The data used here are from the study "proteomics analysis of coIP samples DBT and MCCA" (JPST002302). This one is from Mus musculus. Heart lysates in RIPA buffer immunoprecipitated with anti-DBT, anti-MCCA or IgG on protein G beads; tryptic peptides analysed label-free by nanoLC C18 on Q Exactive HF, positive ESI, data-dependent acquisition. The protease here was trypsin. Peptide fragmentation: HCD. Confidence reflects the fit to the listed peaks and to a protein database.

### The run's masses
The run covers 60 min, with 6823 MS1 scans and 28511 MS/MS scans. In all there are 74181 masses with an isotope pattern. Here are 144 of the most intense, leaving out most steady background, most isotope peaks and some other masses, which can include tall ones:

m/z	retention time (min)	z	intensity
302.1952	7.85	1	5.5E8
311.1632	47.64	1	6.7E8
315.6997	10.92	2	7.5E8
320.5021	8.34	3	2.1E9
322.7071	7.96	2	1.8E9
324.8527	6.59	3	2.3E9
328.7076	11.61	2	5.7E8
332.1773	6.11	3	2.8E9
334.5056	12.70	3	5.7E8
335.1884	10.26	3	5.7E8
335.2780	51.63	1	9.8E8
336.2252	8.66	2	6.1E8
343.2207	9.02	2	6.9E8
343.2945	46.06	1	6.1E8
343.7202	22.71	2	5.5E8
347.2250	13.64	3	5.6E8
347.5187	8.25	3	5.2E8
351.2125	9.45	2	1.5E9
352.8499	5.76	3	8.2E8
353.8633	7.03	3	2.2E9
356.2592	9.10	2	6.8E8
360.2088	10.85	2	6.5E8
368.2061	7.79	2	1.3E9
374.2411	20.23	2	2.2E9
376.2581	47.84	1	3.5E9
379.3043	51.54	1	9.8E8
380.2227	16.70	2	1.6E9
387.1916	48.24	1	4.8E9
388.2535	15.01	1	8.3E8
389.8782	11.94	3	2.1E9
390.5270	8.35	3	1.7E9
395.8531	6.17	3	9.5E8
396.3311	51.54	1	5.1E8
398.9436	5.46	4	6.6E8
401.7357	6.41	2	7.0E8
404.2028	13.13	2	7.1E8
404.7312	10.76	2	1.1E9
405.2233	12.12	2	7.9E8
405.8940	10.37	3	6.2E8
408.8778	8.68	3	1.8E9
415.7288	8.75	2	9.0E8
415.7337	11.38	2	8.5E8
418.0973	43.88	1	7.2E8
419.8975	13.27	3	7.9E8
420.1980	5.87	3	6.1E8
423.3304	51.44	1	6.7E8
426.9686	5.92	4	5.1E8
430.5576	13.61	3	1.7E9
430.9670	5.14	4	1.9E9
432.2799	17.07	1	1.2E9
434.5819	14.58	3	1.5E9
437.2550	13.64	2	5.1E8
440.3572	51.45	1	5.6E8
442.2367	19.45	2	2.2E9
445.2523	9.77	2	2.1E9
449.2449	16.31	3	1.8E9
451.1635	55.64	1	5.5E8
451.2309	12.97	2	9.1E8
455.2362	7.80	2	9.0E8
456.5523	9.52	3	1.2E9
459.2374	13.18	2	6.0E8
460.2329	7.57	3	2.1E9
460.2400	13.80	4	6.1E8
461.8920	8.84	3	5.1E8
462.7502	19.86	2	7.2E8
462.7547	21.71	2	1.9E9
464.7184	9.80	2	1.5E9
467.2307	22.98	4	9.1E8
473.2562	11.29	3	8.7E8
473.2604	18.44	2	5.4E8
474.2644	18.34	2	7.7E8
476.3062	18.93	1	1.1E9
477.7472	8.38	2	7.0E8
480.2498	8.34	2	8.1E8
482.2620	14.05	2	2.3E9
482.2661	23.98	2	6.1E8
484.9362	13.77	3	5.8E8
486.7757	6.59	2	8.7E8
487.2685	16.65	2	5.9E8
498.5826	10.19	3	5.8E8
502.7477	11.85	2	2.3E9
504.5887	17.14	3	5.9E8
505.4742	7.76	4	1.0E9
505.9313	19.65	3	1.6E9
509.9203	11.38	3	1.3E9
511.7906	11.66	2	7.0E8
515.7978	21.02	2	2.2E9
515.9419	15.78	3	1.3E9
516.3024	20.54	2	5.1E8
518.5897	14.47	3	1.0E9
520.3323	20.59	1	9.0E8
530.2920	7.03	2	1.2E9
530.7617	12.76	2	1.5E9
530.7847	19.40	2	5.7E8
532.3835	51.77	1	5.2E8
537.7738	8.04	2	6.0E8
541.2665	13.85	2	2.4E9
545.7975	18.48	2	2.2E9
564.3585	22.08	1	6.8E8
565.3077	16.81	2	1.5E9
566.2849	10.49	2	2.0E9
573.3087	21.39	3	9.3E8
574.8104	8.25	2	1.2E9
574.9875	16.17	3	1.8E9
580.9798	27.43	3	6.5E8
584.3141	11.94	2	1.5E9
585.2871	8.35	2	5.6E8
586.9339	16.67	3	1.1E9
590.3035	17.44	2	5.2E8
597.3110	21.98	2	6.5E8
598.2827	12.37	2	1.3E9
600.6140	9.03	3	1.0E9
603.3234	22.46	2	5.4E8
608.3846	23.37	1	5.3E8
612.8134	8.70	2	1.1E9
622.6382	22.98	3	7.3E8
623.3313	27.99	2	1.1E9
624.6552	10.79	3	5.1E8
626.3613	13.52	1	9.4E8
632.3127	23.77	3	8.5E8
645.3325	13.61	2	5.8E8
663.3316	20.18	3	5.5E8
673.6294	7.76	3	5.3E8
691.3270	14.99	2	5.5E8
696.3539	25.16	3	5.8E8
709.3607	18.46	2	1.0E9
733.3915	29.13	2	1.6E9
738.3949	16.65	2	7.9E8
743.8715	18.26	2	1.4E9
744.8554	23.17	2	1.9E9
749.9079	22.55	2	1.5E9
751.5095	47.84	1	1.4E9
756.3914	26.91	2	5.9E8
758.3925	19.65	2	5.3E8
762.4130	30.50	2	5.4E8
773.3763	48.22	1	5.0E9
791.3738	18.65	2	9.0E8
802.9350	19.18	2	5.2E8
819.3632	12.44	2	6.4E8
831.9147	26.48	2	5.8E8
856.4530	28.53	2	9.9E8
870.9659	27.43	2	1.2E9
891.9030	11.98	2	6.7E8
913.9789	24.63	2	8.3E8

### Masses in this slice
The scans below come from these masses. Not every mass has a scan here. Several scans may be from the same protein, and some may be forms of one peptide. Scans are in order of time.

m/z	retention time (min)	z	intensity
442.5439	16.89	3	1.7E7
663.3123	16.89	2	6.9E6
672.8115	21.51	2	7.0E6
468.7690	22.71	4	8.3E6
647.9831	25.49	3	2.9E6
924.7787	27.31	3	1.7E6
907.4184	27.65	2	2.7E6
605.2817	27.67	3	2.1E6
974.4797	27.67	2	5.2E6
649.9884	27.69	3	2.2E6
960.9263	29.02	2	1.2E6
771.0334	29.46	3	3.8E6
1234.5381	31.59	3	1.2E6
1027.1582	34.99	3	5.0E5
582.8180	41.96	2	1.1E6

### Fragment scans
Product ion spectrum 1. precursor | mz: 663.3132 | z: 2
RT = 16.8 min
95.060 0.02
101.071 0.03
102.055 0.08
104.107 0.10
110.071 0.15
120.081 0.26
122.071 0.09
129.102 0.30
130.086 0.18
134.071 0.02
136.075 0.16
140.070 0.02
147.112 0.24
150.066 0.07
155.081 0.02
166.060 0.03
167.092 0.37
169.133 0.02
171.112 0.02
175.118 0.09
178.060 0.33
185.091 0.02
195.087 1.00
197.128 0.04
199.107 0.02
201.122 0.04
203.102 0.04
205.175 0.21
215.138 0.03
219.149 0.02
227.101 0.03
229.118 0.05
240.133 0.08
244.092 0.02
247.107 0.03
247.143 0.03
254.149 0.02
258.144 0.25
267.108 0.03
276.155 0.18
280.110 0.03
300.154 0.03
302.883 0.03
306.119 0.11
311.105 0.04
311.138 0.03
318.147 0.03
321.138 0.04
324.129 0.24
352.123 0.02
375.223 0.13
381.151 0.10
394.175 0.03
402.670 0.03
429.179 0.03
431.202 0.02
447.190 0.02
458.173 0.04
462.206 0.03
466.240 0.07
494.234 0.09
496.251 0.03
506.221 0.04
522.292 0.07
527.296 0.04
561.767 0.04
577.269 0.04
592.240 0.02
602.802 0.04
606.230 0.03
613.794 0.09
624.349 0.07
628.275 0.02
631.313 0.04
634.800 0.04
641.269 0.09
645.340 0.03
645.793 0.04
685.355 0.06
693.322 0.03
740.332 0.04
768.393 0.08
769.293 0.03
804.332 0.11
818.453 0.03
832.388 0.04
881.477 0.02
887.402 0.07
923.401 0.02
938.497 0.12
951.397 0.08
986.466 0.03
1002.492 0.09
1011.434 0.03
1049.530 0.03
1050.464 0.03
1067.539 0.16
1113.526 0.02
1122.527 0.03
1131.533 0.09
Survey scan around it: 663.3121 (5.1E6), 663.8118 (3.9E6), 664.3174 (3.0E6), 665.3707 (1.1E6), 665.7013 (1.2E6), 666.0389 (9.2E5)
First choice: GHEGIM[Oxidation]YFVEK
Estimated confidence: 99%
Runners-up: none
Protein: Myomesin-1 (Myom1, Q62234)
Annotated peaks:
  102.06 imm. E
  110.07 imm. H
  120.08 imm. F
  129.10 y1-H2O
  130.09 y1-NH3
  136.08 imm. Y
  147.11 y1
  167.09 a2
  171.11 int GI
  195.09 b2
  201.12 int VE-CO
  219.15 int FV-CO
  229.12 int VE
  247.14 int FV
  258.14 y2-H2O
  267.11 int HE
  276.16 y2
  300.15 int EGI
  306.12 b3-H2O
  311.11 int M[Oxidation]Y
  311.14 int YF
  318.15 int GIM[Oxidation]
  321.14 b6^2+
  324.13 b3
  375.22 y3
  381.15 b4
  402.67 b7^2+
  447.19 int EGIM[Oxidation]
  458.17 int M[Oxidation]YF
  466.24 a5
  494.23 b5
  522.29 y4
  577.27 b6-CH4SO
  602.80 y10-CH4SO^2+
  631.31 precursor-CH4SO^2+
  634.80 y10^2+
  641.27 b6
  685.36 y5
  740.33 b7-CH4SO
  768.39 y6-CH4SO
  804.33 b7
  832.39 y6
  881.48 y7-CH4SO
  887.40 b8-CH4SO
  923.40 a8
  938.50 y8-CH4SO
  951.40 b8
  986.47 b9-CH4SO
  1002.49 y8
  1050.46 b9
  1067.54 y9-CH4SO
  1113.53 y9-H2O
  1131.53 y9

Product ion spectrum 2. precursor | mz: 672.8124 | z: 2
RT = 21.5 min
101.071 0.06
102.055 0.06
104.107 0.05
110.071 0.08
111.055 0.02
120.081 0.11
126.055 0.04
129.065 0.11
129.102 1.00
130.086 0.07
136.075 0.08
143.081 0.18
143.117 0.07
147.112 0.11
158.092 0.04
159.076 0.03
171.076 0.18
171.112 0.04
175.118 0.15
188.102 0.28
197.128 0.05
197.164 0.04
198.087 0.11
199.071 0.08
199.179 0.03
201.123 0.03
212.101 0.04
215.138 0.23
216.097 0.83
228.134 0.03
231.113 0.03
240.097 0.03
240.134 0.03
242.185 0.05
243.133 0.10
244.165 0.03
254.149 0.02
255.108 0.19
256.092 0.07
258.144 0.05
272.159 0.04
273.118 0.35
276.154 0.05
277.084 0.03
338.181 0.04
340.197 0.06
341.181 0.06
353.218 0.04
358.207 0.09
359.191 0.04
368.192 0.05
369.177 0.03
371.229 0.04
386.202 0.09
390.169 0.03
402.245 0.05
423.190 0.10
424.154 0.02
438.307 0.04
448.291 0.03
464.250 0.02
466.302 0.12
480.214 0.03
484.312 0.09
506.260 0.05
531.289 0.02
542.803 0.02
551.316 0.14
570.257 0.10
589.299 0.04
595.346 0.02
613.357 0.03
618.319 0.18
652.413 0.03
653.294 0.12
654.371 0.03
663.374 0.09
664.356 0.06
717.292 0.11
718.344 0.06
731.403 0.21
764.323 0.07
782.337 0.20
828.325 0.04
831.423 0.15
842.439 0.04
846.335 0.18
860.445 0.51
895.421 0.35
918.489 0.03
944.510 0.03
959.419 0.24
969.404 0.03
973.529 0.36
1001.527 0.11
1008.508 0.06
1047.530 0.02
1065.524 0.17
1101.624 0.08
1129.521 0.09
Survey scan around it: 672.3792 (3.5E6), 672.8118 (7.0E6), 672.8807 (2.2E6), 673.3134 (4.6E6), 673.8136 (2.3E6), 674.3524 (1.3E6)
First choice: NTGIIEM[Oxidation]FM[Oxidation]EK
Estimated confidence: 99%
Runners-up: none
Protein: Myomesin-1 (Myom1, Q62234)
Annotated peaks:
  102.06 imm. E
  120.08 imm. F
  129.10 y1-H2O
  130.09 y1-NH3
  147.11 y1
  188.10 a2
  198.09 b2-H2O
  199.07 b2-NH3
  216.10 b2
  254.15 int TGI-H2O
  255.11 b3-H2O
  256.09 b3-NH3
  258.14 y2-H2O
  272.16 int TGI
  273.12 b3
  276.15 y2
  358.21 a4
  359.19 y3-CH4SO
  368.19 b4-H2O
  369.18 b4-NH3
  386.20 b4
  390.17 int IEM[Oxidation]
  423.19 y3
  424.15 int EM[Oxidation]F
  480.21 y7^2+
  506.26 y4-CH4SO
  570.26 y4
  653.29 y5-CH4SO
  717.29 y5
  782.34 y6-CH4SO
  828.33 y6-H2O
  846.34 y6
  895.42 y7-CH4SO
  959.42 y7
  1008.51 y8-CH4SO
  1065.52 y9-CH4SO
  1129.52 y9

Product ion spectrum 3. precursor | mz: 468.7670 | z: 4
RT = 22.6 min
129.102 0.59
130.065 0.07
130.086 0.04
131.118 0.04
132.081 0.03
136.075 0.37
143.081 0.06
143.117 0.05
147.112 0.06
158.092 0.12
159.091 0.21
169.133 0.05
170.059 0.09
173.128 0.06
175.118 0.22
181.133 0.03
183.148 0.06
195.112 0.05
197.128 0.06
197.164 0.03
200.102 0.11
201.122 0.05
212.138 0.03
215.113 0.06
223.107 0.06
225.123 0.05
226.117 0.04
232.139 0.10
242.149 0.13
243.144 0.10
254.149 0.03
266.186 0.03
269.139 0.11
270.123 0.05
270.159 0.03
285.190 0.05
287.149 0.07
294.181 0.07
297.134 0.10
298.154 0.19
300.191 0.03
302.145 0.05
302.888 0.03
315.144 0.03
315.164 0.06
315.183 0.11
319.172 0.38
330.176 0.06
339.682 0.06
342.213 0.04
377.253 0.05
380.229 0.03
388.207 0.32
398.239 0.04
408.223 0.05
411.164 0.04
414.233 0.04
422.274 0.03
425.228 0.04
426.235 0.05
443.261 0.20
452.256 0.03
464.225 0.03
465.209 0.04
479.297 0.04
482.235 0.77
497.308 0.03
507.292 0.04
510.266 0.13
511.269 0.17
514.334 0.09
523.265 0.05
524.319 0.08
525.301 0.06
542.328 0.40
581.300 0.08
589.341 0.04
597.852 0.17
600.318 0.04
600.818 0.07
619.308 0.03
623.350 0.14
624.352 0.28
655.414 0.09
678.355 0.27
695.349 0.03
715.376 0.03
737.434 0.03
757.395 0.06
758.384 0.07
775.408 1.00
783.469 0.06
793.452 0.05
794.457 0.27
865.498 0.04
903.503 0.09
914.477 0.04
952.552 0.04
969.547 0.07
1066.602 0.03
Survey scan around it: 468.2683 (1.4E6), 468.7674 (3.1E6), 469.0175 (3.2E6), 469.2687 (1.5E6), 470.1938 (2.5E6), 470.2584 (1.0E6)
First choice: KNSLVLQWKPPVYSGR
Estimated confidence: 99%
Runners-up: none
Protein: Myomesin-1 (Myom1, Q62234)
Annotated peaks:
  136.08 imm. Y
  158.09 y1-NH3
  159.09 imm. W
  169.13 int PV-CO
  173.13 int SL-CO
  175.12 y1
  195.11 int PP
  197.13 int PV
  201.12 int SL
  215.11 y2-NH3
  226.12 b2-NH3
  232.14 y2
  242.15 int LQ
  243.14 b2
  287.15 int QW-CO
  294.18 int PPV
  300.19 int SLV
  302.15 y3-NH3
  315.14 int QW
  315.16 int NSL
  315.18 int WK
  319.17 y3
  330.18 b3
  339.68 y6^2+
  388.21 y7^2+
  414.23 int NSLV
  422.27 int KPPV
  426.24 b4-NH3
  443.26 b4
  452.26 y8^2+
  464.23 y4-H2O
  465.21 y4-NH3
  482.24 y4
  514.33 a5
  524.32 b5-H2O
  525.30 b5-NH3
  542.33 b5
  581.30 y5
  589.34 b10-NH3^2+
  597.85 b10^2+
  600.32 y10-H2O^2+
  655.41 b6
  678.36 y6
  757.40 y7-H2O
  758.38 y7-NH3
  775.41 y7
  783.47 b7
  903.50 y8
  969.55 b8
Another precursor seems to contribute: AAGLLSTFR [z=2] - b2 143.08, b3 200.10, y4 510.27, y5 623.35, y7 793.45

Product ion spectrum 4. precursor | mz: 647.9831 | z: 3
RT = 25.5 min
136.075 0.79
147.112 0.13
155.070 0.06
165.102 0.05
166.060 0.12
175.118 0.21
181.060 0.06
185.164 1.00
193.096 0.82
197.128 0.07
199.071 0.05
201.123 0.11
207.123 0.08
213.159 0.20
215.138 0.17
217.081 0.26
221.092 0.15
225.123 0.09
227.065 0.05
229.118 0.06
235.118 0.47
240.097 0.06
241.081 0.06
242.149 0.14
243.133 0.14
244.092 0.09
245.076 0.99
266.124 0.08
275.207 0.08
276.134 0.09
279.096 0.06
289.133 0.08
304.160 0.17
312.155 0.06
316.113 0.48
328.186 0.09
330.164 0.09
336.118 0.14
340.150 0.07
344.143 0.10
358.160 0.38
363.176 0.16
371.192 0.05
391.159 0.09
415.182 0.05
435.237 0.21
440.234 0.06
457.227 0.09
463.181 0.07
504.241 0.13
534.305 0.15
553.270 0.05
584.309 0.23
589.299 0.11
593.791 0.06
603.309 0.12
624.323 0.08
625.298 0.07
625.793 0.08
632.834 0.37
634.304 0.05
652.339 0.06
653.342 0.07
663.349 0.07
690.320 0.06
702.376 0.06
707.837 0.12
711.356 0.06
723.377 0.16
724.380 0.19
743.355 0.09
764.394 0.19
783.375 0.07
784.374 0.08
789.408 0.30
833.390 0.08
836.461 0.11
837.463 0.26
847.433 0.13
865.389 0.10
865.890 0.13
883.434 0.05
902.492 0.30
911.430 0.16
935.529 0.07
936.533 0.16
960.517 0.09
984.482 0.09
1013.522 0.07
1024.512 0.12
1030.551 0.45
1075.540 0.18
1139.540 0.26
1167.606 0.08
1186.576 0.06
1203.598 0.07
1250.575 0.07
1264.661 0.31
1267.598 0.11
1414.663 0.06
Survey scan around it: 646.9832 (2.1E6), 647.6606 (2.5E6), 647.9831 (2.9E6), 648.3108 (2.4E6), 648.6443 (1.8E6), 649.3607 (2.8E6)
First choice: LVDEAFQDLM[Oxidation]TEVC[Carbamidomethyl]KK
Estimated confidence: 99%
Runners-up: none
Protein: Myomesin-1 (Myom1, Q62234)
Annotated peaks:
  147.11 y1
  185.16 a2
  213.16 b2
  275.21 y2
  312.16 int TEV-H2O
  316.11 int DEA
  328.19 b3
  330.16 int TEV
  344.14 int VDE
  391.16 int FQD
  415.18 int VDEA
  435.24 y3
  457.23 b4
  463.18 int DEAF
  534.31 y4
  625.30 y10-H2O^2+
  625.79 y10-NH3^2+
  634.30 y10^2+
  663.35 y5
  707.84 y11^2+
  711.36 y12-CH4SO^2+
  743.36 y12^2+
  764.39 y6
  833.39 y14-CH4SO^2+
  847.43 y7-CH4SO
  865.39 y14^2+
  865.89 y14^2+ M+1
  911.43 y7
  960.52 y8-CH4SO
  1024.51 y8
  1075.54 y9-CH4SO
  1139.54 y9
  1203.60 y10-CH4SO
  1250.58 y10-NH3
  1267.60 y10
  1414.66 y11
Another precursor seems to contribute: GYDELVPHQISVVAEER [z=3] - y1 175.12, b2 221.09, y2 304.16, b3 336.12, y4 504.24, y5 603.31, y6 702.38, y7 789.41, y8 902.49, y9 1030.55, y10 1167.61, y11 1264.66

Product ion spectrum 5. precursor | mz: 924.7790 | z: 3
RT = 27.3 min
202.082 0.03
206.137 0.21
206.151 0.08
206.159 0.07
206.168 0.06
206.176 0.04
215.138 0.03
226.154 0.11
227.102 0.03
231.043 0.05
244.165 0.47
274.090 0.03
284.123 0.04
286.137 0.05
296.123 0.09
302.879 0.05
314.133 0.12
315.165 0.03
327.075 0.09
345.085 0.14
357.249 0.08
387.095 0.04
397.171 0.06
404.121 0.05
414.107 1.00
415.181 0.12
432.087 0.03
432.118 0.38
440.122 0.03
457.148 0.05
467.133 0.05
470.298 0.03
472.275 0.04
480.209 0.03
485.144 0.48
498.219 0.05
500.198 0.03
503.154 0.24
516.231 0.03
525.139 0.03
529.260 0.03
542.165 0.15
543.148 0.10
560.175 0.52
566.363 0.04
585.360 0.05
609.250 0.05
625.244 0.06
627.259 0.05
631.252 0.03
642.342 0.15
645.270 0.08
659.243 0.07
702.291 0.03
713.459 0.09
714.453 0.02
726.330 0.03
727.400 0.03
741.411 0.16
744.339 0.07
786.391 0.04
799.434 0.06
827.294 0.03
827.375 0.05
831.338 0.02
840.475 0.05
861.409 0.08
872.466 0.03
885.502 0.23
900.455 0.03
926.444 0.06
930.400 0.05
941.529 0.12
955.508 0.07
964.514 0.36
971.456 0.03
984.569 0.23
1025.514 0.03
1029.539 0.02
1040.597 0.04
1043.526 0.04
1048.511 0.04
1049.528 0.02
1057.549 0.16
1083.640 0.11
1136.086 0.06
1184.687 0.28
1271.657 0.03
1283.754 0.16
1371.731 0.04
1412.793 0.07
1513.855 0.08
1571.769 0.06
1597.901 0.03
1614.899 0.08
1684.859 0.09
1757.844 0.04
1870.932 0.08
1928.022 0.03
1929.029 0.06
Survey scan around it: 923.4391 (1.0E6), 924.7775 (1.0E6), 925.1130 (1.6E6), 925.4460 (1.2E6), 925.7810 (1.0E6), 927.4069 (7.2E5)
First choice: C[Pyro-carbamidomethyl]SNSAGVGEPSETTEVTVVGDKLDIPK
Estimated confidence: 75%
Runners-up: none
Protein: Myomesin-1 (Myom1, Q62234), if the peptide is right
Annotated peaks:
  202.08 int SN
  226.15 y2-H2O
  227.10 int EP
  231.04 b2
  244.17 y2
  284.12 int GEP
  286.14 int VGE
  296.12 int EPS-H2O
  314.13 int EPS
  315.17 int SAGV
  327.08 b3-H2O
  345.09 b3
  357.25 y3
  404.12 a4
  414.11 b4-H2O
  415.18 int PSET
  432.12 b4
  470.30 int KLDI
  472.28 y4
  485.14 b5-H2O
  503.15 b5
  516.23 int PSETT
  542.17 b6-H2O
  543.15 b6-NH3
  560.18 b6
  585.36 y5
  631.25 a7
  645.27 int PSETTE
  659.24 b7
  713.46 y6
  799.43 y15-NH3^2+
  827.29 b9-H2O
  872.47 y16^2+
  885.50 y8
  955.51 y18-H2O^2+
  964.51 y18^2+
  984.57 y9
  1057.55 y20^2+
  1083.64 y10
  1184.69 y11
  1283.75 y12
  1412.79 y13
  1513.86 y14
  1614.90 y15
  1928.02 y18
  1929.03 y18 M+1

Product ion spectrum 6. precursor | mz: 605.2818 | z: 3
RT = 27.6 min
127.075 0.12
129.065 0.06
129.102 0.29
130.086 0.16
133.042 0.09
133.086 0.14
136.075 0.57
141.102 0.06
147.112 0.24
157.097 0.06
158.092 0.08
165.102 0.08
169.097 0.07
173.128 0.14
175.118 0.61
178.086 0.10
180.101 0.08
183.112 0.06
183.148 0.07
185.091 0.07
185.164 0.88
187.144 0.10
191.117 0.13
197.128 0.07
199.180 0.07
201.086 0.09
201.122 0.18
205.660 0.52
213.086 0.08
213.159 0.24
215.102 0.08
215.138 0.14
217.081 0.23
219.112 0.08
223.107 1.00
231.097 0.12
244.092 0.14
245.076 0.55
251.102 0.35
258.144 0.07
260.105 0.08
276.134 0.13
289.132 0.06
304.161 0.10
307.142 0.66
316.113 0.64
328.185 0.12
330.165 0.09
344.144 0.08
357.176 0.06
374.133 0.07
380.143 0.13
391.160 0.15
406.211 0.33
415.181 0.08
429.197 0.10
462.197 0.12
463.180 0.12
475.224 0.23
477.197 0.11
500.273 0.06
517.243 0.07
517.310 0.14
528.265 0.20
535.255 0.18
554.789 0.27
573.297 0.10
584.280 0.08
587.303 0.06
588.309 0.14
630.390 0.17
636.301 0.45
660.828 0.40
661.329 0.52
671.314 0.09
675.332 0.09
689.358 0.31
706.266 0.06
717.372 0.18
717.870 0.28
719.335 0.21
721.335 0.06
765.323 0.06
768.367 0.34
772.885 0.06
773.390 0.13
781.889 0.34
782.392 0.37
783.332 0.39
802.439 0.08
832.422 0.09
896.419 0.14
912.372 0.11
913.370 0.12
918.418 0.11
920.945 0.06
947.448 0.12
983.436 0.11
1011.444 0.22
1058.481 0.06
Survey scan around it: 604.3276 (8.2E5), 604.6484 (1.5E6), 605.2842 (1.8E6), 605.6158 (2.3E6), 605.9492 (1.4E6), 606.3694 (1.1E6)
Against scan 4, the neutral mass is about 128.10 Da lighter. Recurring here: that scan's b2, b3 and y1. Moved by the same mass: scan 4's y3 to 307.14 (y2 here), y4 to 406.21 (y3 here), y5 to 535.26 (y4 here), y6 to 636.30 (y5 here), y7 to 783.33 (y6 here).
First choice: LVDEAFQDLM[Oxidation]TEVC[Carbamidomethyl]K
Estimated confidence: 99%
Runners-up: none
Protein: Myomesin-1 (Myom1, Q62234)
Annotated peaks:
  129.10 y1-H2O
  130.09 y1-NH3
  133.04 imm. C(cam)
  147.11 y1
  185.16 a2
  213.16 b2
  289.13 y2-H2O
  307.14 y2
  316.11 int DEA
  328.19 b3
  330.17 int TEV
  344.14 int VDE
  357.18 int QDL
  391.16 int FQD
  406.21 y3
  415.18 int VDEA
  462.20 int AFQD
  463.18 int DEAF
  477.20 int DLM[Oxidation]T
  500.27 a5
  517.24 y4-H2O
  528.27 b5
  535.26 y4
  636.30 y5
  675.33 b6
  719.34 y6-CH4SO
  765.32 y6-H2O
  783.33 y6
  832.42 y7-CH4SO
  896.42 y7
  918.42 b8
  947.45 y8-CH4SO
  1011.44 y8

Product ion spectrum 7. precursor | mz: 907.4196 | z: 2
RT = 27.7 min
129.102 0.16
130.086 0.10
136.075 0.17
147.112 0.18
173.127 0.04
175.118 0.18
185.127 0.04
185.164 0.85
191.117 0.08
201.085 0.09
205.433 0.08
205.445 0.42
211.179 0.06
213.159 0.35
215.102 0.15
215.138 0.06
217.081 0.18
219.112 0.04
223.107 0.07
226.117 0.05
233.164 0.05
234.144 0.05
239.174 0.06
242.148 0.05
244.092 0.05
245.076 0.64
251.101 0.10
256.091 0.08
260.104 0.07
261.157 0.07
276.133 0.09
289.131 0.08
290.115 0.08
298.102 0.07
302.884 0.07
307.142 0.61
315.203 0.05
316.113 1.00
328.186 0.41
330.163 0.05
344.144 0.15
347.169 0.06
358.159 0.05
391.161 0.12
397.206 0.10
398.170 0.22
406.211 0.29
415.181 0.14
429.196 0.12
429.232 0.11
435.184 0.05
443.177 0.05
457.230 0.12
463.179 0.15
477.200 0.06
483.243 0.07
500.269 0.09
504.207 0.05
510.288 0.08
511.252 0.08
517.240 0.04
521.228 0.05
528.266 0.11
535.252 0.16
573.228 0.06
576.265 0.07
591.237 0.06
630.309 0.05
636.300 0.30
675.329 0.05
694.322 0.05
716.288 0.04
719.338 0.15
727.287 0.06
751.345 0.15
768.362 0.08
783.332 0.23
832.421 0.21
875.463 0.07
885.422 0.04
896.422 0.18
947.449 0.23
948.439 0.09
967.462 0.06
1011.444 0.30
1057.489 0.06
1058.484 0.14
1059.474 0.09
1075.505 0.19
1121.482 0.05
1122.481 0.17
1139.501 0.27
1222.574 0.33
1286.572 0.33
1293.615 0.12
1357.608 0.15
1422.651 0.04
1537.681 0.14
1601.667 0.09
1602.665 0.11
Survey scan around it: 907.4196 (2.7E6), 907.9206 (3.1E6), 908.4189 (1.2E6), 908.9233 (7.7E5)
The same neutral mass as scan 6, at another charge and at about the same time. The peaks in common include that scan's y1, y2, y3, y4, y5, y6, y7 and y8.
First choice: LVDEAFQDLM[Oxidation]TEVC[Carbamidomethyl]K
Estimated confidence: 99%
Runners-up: none
Protein: Myomesin-1 (Myom1, Q62234)
Annotated peaks:
  129.10 y1-H2O
  130.09 y1-NH3
  147.11 y1
  185.16 a2
  213.16 b2
  289.13 y2-H2O
  290.12 y2-NH3
  298.10 int DEA-H2O
  307.14 y2
  316.11 int DEA
  328.19 b3
  330.16 int TEV
  344.14 int VDE
  347.17 int AFQ
  391.16 int FQD
  406.21 y3
  415.18 int VDEA
  429.23 a4
  457.23 b4
  463.18 int DEAF
  477.20 int DLM[Oxidation]T
  500.27 a5
  504.21 int QDLM[Oxidation]
  517.24 y4-H2O
  528.27 b5
  535.25 y4
  636.30 y5
  675.33 b6
  719.34 y6-CH4SO
  783.33 y6
  832.42 y7-CH4SO
  896.42 y7
  947.45 y8-CH4SO
  1011.44 y8
  1075.51 y9-CH4SO
  1121.48 y9-H2O
  1122.48 y9-NH3
  1139.50 y9
  1222.57 y10-CH4SO
  1286.57 y10
  1293.62 y11-CH4SO
  1357.61 y11
  1422.65 y12-CH4SO
  1537.68 y13-CH4SO
  1601.67 y13
  1602.67 y13 M+1

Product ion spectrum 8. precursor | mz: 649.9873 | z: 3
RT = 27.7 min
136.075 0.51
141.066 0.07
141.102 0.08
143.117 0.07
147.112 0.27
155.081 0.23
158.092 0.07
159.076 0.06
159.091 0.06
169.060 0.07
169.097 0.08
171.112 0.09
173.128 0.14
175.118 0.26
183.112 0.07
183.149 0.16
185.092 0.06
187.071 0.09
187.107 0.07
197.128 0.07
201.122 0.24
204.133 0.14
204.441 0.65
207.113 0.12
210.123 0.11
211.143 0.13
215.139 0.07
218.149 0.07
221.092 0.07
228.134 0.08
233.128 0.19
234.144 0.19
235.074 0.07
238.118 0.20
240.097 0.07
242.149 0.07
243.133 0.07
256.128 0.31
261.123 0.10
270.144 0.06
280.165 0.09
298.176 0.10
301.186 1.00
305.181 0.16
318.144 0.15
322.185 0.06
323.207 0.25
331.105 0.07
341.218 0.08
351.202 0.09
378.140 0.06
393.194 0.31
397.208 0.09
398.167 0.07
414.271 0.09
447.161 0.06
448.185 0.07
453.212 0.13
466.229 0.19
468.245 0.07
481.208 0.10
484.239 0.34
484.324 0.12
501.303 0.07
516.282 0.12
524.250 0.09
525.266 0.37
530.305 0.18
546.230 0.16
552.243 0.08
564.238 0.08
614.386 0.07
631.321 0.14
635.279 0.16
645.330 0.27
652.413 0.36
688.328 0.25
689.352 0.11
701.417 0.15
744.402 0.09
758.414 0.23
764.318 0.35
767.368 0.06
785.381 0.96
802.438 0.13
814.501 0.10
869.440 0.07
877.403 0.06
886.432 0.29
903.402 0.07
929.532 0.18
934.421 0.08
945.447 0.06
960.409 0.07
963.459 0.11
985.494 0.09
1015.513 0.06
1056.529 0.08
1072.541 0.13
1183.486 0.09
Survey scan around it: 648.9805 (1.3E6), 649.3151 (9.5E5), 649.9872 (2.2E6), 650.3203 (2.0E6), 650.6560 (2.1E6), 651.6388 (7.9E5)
First choice: GGVSM[Oxidation]PLSFAVTPYGYASK
Estimated confidence: 99%
Runners-up: none
Protein: Myomesin-1 (Myom1, Q62234)
Annotated peaks:
  136.08 imm. Y
  147.11 y1
  234.14 y2
  280.17 int PLS-H2O
  298.18 int PLS
  305.18 y3
  318.14 int PYG
  393.19 y7^2+
  448.19 b5
  468.25 y4
  481.21 int PYGY
  516.28 int PLSFA
  525.27 y5
  552.24 int PYGYA
  688.33 y6
  767.37 y7-H2O
  785.38 y7
  886.43 y8
  945.45 b10-H2O
  963.46 b10
  985.49 y9
  1056.53 y10

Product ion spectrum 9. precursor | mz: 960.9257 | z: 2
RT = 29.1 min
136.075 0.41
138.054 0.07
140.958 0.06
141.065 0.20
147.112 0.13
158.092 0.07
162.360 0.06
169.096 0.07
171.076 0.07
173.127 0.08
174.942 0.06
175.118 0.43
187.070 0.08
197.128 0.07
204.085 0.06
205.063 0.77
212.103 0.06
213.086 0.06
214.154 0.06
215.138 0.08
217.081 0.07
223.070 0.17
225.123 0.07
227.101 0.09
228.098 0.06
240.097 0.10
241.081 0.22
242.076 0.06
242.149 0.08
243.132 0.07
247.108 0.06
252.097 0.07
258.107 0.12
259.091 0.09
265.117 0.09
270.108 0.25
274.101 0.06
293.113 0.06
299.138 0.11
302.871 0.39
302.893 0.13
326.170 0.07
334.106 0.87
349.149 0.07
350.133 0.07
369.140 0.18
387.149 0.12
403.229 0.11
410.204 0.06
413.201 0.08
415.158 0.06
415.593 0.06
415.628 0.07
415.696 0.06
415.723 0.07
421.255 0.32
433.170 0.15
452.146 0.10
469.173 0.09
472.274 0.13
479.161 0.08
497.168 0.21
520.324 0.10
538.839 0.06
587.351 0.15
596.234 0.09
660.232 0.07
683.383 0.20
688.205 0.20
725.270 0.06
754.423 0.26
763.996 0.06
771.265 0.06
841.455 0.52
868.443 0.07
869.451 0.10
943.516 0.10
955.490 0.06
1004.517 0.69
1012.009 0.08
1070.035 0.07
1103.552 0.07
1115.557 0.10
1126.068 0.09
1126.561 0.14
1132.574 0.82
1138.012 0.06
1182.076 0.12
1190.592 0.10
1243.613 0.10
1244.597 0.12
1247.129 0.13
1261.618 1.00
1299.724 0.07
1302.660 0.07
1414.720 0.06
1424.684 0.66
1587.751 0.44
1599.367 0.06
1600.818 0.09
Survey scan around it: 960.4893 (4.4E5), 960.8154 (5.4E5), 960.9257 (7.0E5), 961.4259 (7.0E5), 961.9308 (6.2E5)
First choice: M[Oxidation]GEYYEQYSAYVFVR
Estimated confidence: 99%
Runners-up: none
Protein: Myomesin-1 (Myom1, Q62234)
Annotated peaks:
  136.08 imm. Y
  141.07 b2-CH4SO
  158.09 y1-NH3
  175.12 y1
  187.07 int GE
  205.06 b2
  240.10 int EQ-H2O
  258.11 int EQ
  265.12 int EY-CO
  270.11 b3-CH4SO
  293.11 int EY
  334.11 b3
  350.13 int GEY
  410.20 int YVF
  421.26 y3
  433.17 b4-CH4SO
  469.17 a4
  479.16 b4-H2O
  497.17 b4
  520.32 y4
  596.23 b5-CH4SO
  660.23 b5
  683.38 y5
  754.42 y6
  771.27 b6-H2O
  841.46 y7
  1004.52 y8
  1115.56 y9-NH3
  1132.57 y9
  1243.61 y10-H2O
  1244.60 y10-NH3
  1261.62 y10
  1424.68 y11
  1587.75 y12

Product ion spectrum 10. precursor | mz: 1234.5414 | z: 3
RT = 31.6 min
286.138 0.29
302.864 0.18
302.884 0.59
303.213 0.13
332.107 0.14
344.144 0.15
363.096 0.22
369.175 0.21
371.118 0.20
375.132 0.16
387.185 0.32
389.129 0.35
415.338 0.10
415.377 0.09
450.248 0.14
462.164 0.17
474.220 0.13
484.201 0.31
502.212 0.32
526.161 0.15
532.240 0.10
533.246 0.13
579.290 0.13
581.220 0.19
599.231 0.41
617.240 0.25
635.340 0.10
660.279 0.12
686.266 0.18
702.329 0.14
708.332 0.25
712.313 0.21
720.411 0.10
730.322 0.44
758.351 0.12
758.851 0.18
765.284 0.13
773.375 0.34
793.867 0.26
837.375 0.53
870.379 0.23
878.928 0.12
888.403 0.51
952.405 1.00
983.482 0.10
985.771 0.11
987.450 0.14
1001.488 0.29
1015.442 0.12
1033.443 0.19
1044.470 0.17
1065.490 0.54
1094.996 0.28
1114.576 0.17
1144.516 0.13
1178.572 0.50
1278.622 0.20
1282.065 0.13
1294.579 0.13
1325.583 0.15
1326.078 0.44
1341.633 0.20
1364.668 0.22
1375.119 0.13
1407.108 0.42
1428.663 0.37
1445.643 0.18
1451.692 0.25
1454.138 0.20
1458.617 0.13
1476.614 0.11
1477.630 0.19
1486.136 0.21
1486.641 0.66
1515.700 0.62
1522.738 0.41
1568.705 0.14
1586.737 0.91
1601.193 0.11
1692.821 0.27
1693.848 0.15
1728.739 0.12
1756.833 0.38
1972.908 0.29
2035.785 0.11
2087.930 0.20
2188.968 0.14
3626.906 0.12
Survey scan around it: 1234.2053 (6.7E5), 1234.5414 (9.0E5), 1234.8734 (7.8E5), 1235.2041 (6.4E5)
First choice: DLGTDDLGTYSC[Carbamidomethyl]DVTDTDGIASSYLIDEEEM[Oxidation]KR isolated at M+1
Estimated confidence: 99%
Runners-up: none
Protein: Myomesin-1 (Myom1, Q62234)
Annotated peaks:
  286.14 b3
  303.21 y2
  332.11 int TDD
  344.14 int DDL
  363.10 int SC[Carbamidomethyl]D
  369.18 b4-H2O
  375.13 int C[Carbamidomethyl]DV
  387.19 b4
  389.13 int GTDD
  450.25 y3
  462.16 int SC[Carbamidomethyl]DV
  474.22 a5
  484.20 b5-H2O
  502.21 b5
  526.16 int YSC[Carbamidomethyl]D
  533.25 y8^2+
  579.29 y4
  599.23 b6-H2O
  617.24 b6
  702.33 a7
  708.33 y5
  712.31 b7-H2O
  730.32 b7
  758.35 y12^2+
  758.85 y12^2+ M+1
  773.38 y6-CH4SO
  793.87 y13^2+
  837.38 y6
  870.38 b9-H2O
  878.93 y15^2+
  888.40 y7-CH4SO
  952.41 y7
  1001.49 y8-CH4SO
  1033.44 b10-H2O
  1044.47 y18^2+
  1065.49 y8
  1095.00 y19^2+
  1114.58 y9-CH4SO
  1178.57 y9
  1282.07 y22^2+
  1325.58 y23^2+
  1326.08 y23^2+ M+1
  1341.63 y10
  1364.67 y11-CH4SO
  1407.11 y24^2+
  1428.66 y11
  1451.69 y12-CH4SO
  1454.14 y26-CH4SO^2+
  1477.63 y26-NH3^2+
  1486.14 y26^2+
  1486.64 y26^2+ M+1
  1515.70 y12
  1522.74 y13-CH4SO
  1568.71 y13-H2O
  1586.74 y13
  1756.83 y15
  1972.91 y17
  2087.93 y18
  2188.97 y19

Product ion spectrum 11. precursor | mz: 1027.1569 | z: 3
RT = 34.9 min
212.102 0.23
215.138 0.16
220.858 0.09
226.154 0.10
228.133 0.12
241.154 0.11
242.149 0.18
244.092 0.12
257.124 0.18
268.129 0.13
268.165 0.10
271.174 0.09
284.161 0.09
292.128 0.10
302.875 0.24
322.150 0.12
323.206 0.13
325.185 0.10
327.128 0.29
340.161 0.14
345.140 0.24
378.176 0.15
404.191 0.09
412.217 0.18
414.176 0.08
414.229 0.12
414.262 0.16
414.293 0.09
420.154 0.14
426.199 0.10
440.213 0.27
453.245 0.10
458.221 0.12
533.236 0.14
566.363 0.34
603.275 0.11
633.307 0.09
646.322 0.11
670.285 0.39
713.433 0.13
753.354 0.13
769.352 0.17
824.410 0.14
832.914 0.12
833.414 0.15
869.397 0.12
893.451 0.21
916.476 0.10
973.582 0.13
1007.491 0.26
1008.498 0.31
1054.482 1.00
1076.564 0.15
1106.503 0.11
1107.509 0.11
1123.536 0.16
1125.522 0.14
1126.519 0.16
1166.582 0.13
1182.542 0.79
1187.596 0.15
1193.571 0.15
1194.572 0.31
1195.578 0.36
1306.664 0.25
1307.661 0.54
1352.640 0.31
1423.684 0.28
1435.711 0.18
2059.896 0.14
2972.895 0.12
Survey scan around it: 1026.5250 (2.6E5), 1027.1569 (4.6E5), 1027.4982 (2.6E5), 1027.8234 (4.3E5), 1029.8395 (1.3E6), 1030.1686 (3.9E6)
First choice: ENTLYQFQVSAM[Oxidation]NIAGLGAPSTVSEC[Carbamidomethyl]FK isolated at M+1
Estimated confidence: 85%
Runners-up: none
Protein: Myomesin-1 (Myom1, Q62234)
Annotated peaks:
  228.13 int GLG
  242.15 int IAG
  244.09 b2
  292.13 y4^2+
  327.13 b3-H2O
  345.14 b3
  404.19 int QFQ
  420.15 int SAM[Oxidation]N
  440.21 b4-H2O
  458.22 b4
  603.28 b5-H2O
  670.29 y5
  769.35 y6
  1054.48 y9
  1106.50 b9-NH3
  1107.51 y10-H2O
  1123.54 b9
  1125.52 y10
  1126.52 y10 M+1
  1182.54 y11
  1352.64 y13
  1423.68 y14

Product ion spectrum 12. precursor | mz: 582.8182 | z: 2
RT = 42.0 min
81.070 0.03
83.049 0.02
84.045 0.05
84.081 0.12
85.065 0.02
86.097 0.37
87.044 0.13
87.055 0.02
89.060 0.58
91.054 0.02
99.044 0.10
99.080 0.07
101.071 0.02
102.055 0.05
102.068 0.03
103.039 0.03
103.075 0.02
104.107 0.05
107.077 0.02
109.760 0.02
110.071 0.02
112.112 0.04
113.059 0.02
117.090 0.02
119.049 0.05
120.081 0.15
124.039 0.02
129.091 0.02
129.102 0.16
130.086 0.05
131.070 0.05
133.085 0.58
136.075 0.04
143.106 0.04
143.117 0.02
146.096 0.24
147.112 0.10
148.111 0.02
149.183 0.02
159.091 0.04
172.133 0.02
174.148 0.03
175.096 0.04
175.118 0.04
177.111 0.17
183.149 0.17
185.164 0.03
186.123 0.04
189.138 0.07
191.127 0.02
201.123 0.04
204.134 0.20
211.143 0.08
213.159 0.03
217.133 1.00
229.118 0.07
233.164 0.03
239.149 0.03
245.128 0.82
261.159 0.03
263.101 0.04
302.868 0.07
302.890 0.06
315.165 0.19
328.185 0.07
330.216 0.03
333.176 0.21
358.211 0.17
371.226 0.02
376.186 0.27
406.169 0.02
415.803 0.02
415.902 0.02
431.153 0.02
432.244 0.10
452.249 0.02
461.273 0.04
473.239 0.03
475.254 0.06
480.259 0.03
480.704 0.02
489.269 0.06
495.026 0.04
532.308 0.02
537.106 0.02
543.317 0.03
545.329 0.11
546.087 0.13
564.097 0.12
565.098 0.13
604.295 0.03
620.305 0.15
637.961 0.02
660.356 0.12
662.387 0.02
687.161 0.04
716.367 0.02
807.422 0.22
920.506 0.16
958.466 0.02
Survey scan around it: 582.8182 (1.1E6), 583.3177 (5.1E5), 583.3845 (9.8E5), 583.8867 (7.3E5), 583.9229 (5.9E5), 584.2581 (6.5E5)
First choice: [Delta:H(2)C(2)]-FALFDLVEGK
Estimated confidence: 85%
Runners-up: none
Protein: Myomesin-1 (Myom1, Q62234)
Annotated peaks:
  84.05 imm. E-H2O
  84.08 imm. K-NH3
  86.10 imm. L/I
  102.06 imm. E
  120.08 imm. F
  129.10 y1-H2O
  130.09 y1-NH3
  146.10 a1
  147.11 y1
  185.16 int LV-CO
  186.12 y2-H2O
  201.12 int DL-CO
  204.13 y2
  213.16 int LV
  217.13 a2
  229.12 int DL
  233.16 int LF-CO
  245.13 b2
  261.16 int LF
  263.10 int FD
  315.17 y3-H2O
  328.19 int DLV
  330.22 a3
  333.18 y3
  358.21 b3
  376.19 int LFD
  432.24 y4
  475.25 int FDLV
  489.27 int LFDL
  545.33 y5
  620.31 b5
  660.36 y6
  807.42 y7
  920.51 y8

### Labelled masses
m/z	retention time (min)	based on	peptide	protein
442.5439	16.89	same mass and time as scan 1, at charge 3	GHEGIM[Oxidation]YFVEK	Myom1
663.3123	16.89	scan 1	GHEGIM[Oxidation]YFVEK	Myom1
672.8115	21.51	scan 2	NTGIIEM[Oxidation]FM[Oxidation]EK	Myom1
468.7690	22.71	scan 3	KNSLVLQWKPPVYSGR	Myom1
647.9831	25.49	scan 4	LVDEAFQDLM[Oxidation]TEVC[Carbamidomethyl]KK	Myom1
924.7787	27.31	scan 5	C[Pyro-carbamidomethyl]SNSAGVGEPSETTEVTVVGDKLDIPK (uncertain)	Myom1, if the peptide is right
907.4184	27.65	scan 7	LVDEAFQDLM[Oxidation]TEVC[Carbamidomethyl]K	Myom1
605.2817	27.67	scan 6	LVDEAFQDLM[Oxidation]TEVC[Carbamidomethyl]K	Myom1
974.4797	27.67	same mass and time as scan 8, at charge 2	GGVSM[Oxidation]PLSFAVTPYGYASK	Myom1
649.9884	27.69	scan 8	GGVSM[Oxidation]PLSFAVTPYGYASK	Myom1
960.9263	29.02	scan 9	M[Oxidation]GEYYEQYSAYVFVR	Myom1
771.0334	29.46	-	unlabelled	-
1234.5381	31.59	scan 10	DLGTDDLGTYSC[Carbamidomethyl]DVTDTDGIASSYLIDEEEM[Oxidation]KR isolated at M+1	Myom1
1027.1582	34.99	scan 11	ENTLYQFQVSAM[Oxidation]NIAGLGAPSTVSEC[Carbamidomethyl]FK isolated at M+1	Myom1
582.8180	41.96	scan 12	[Delta:H(2)C(2)]-FALFDLVEGK	Myom1

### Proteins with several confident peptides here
- Scans 1, 2, 3, 4, 6, 7, 8, 9, 10, 11 and 12: 10 peptides of Myomesin-1 (Myom1, Q62234). These scans cover residues 364-382, 466-480, 645-655, 677-686, 985-1012, 1034-1049, 1181-1213, 1279-1289 and 1425-1440 of its 1667 residues. Scan 5 may belong here too.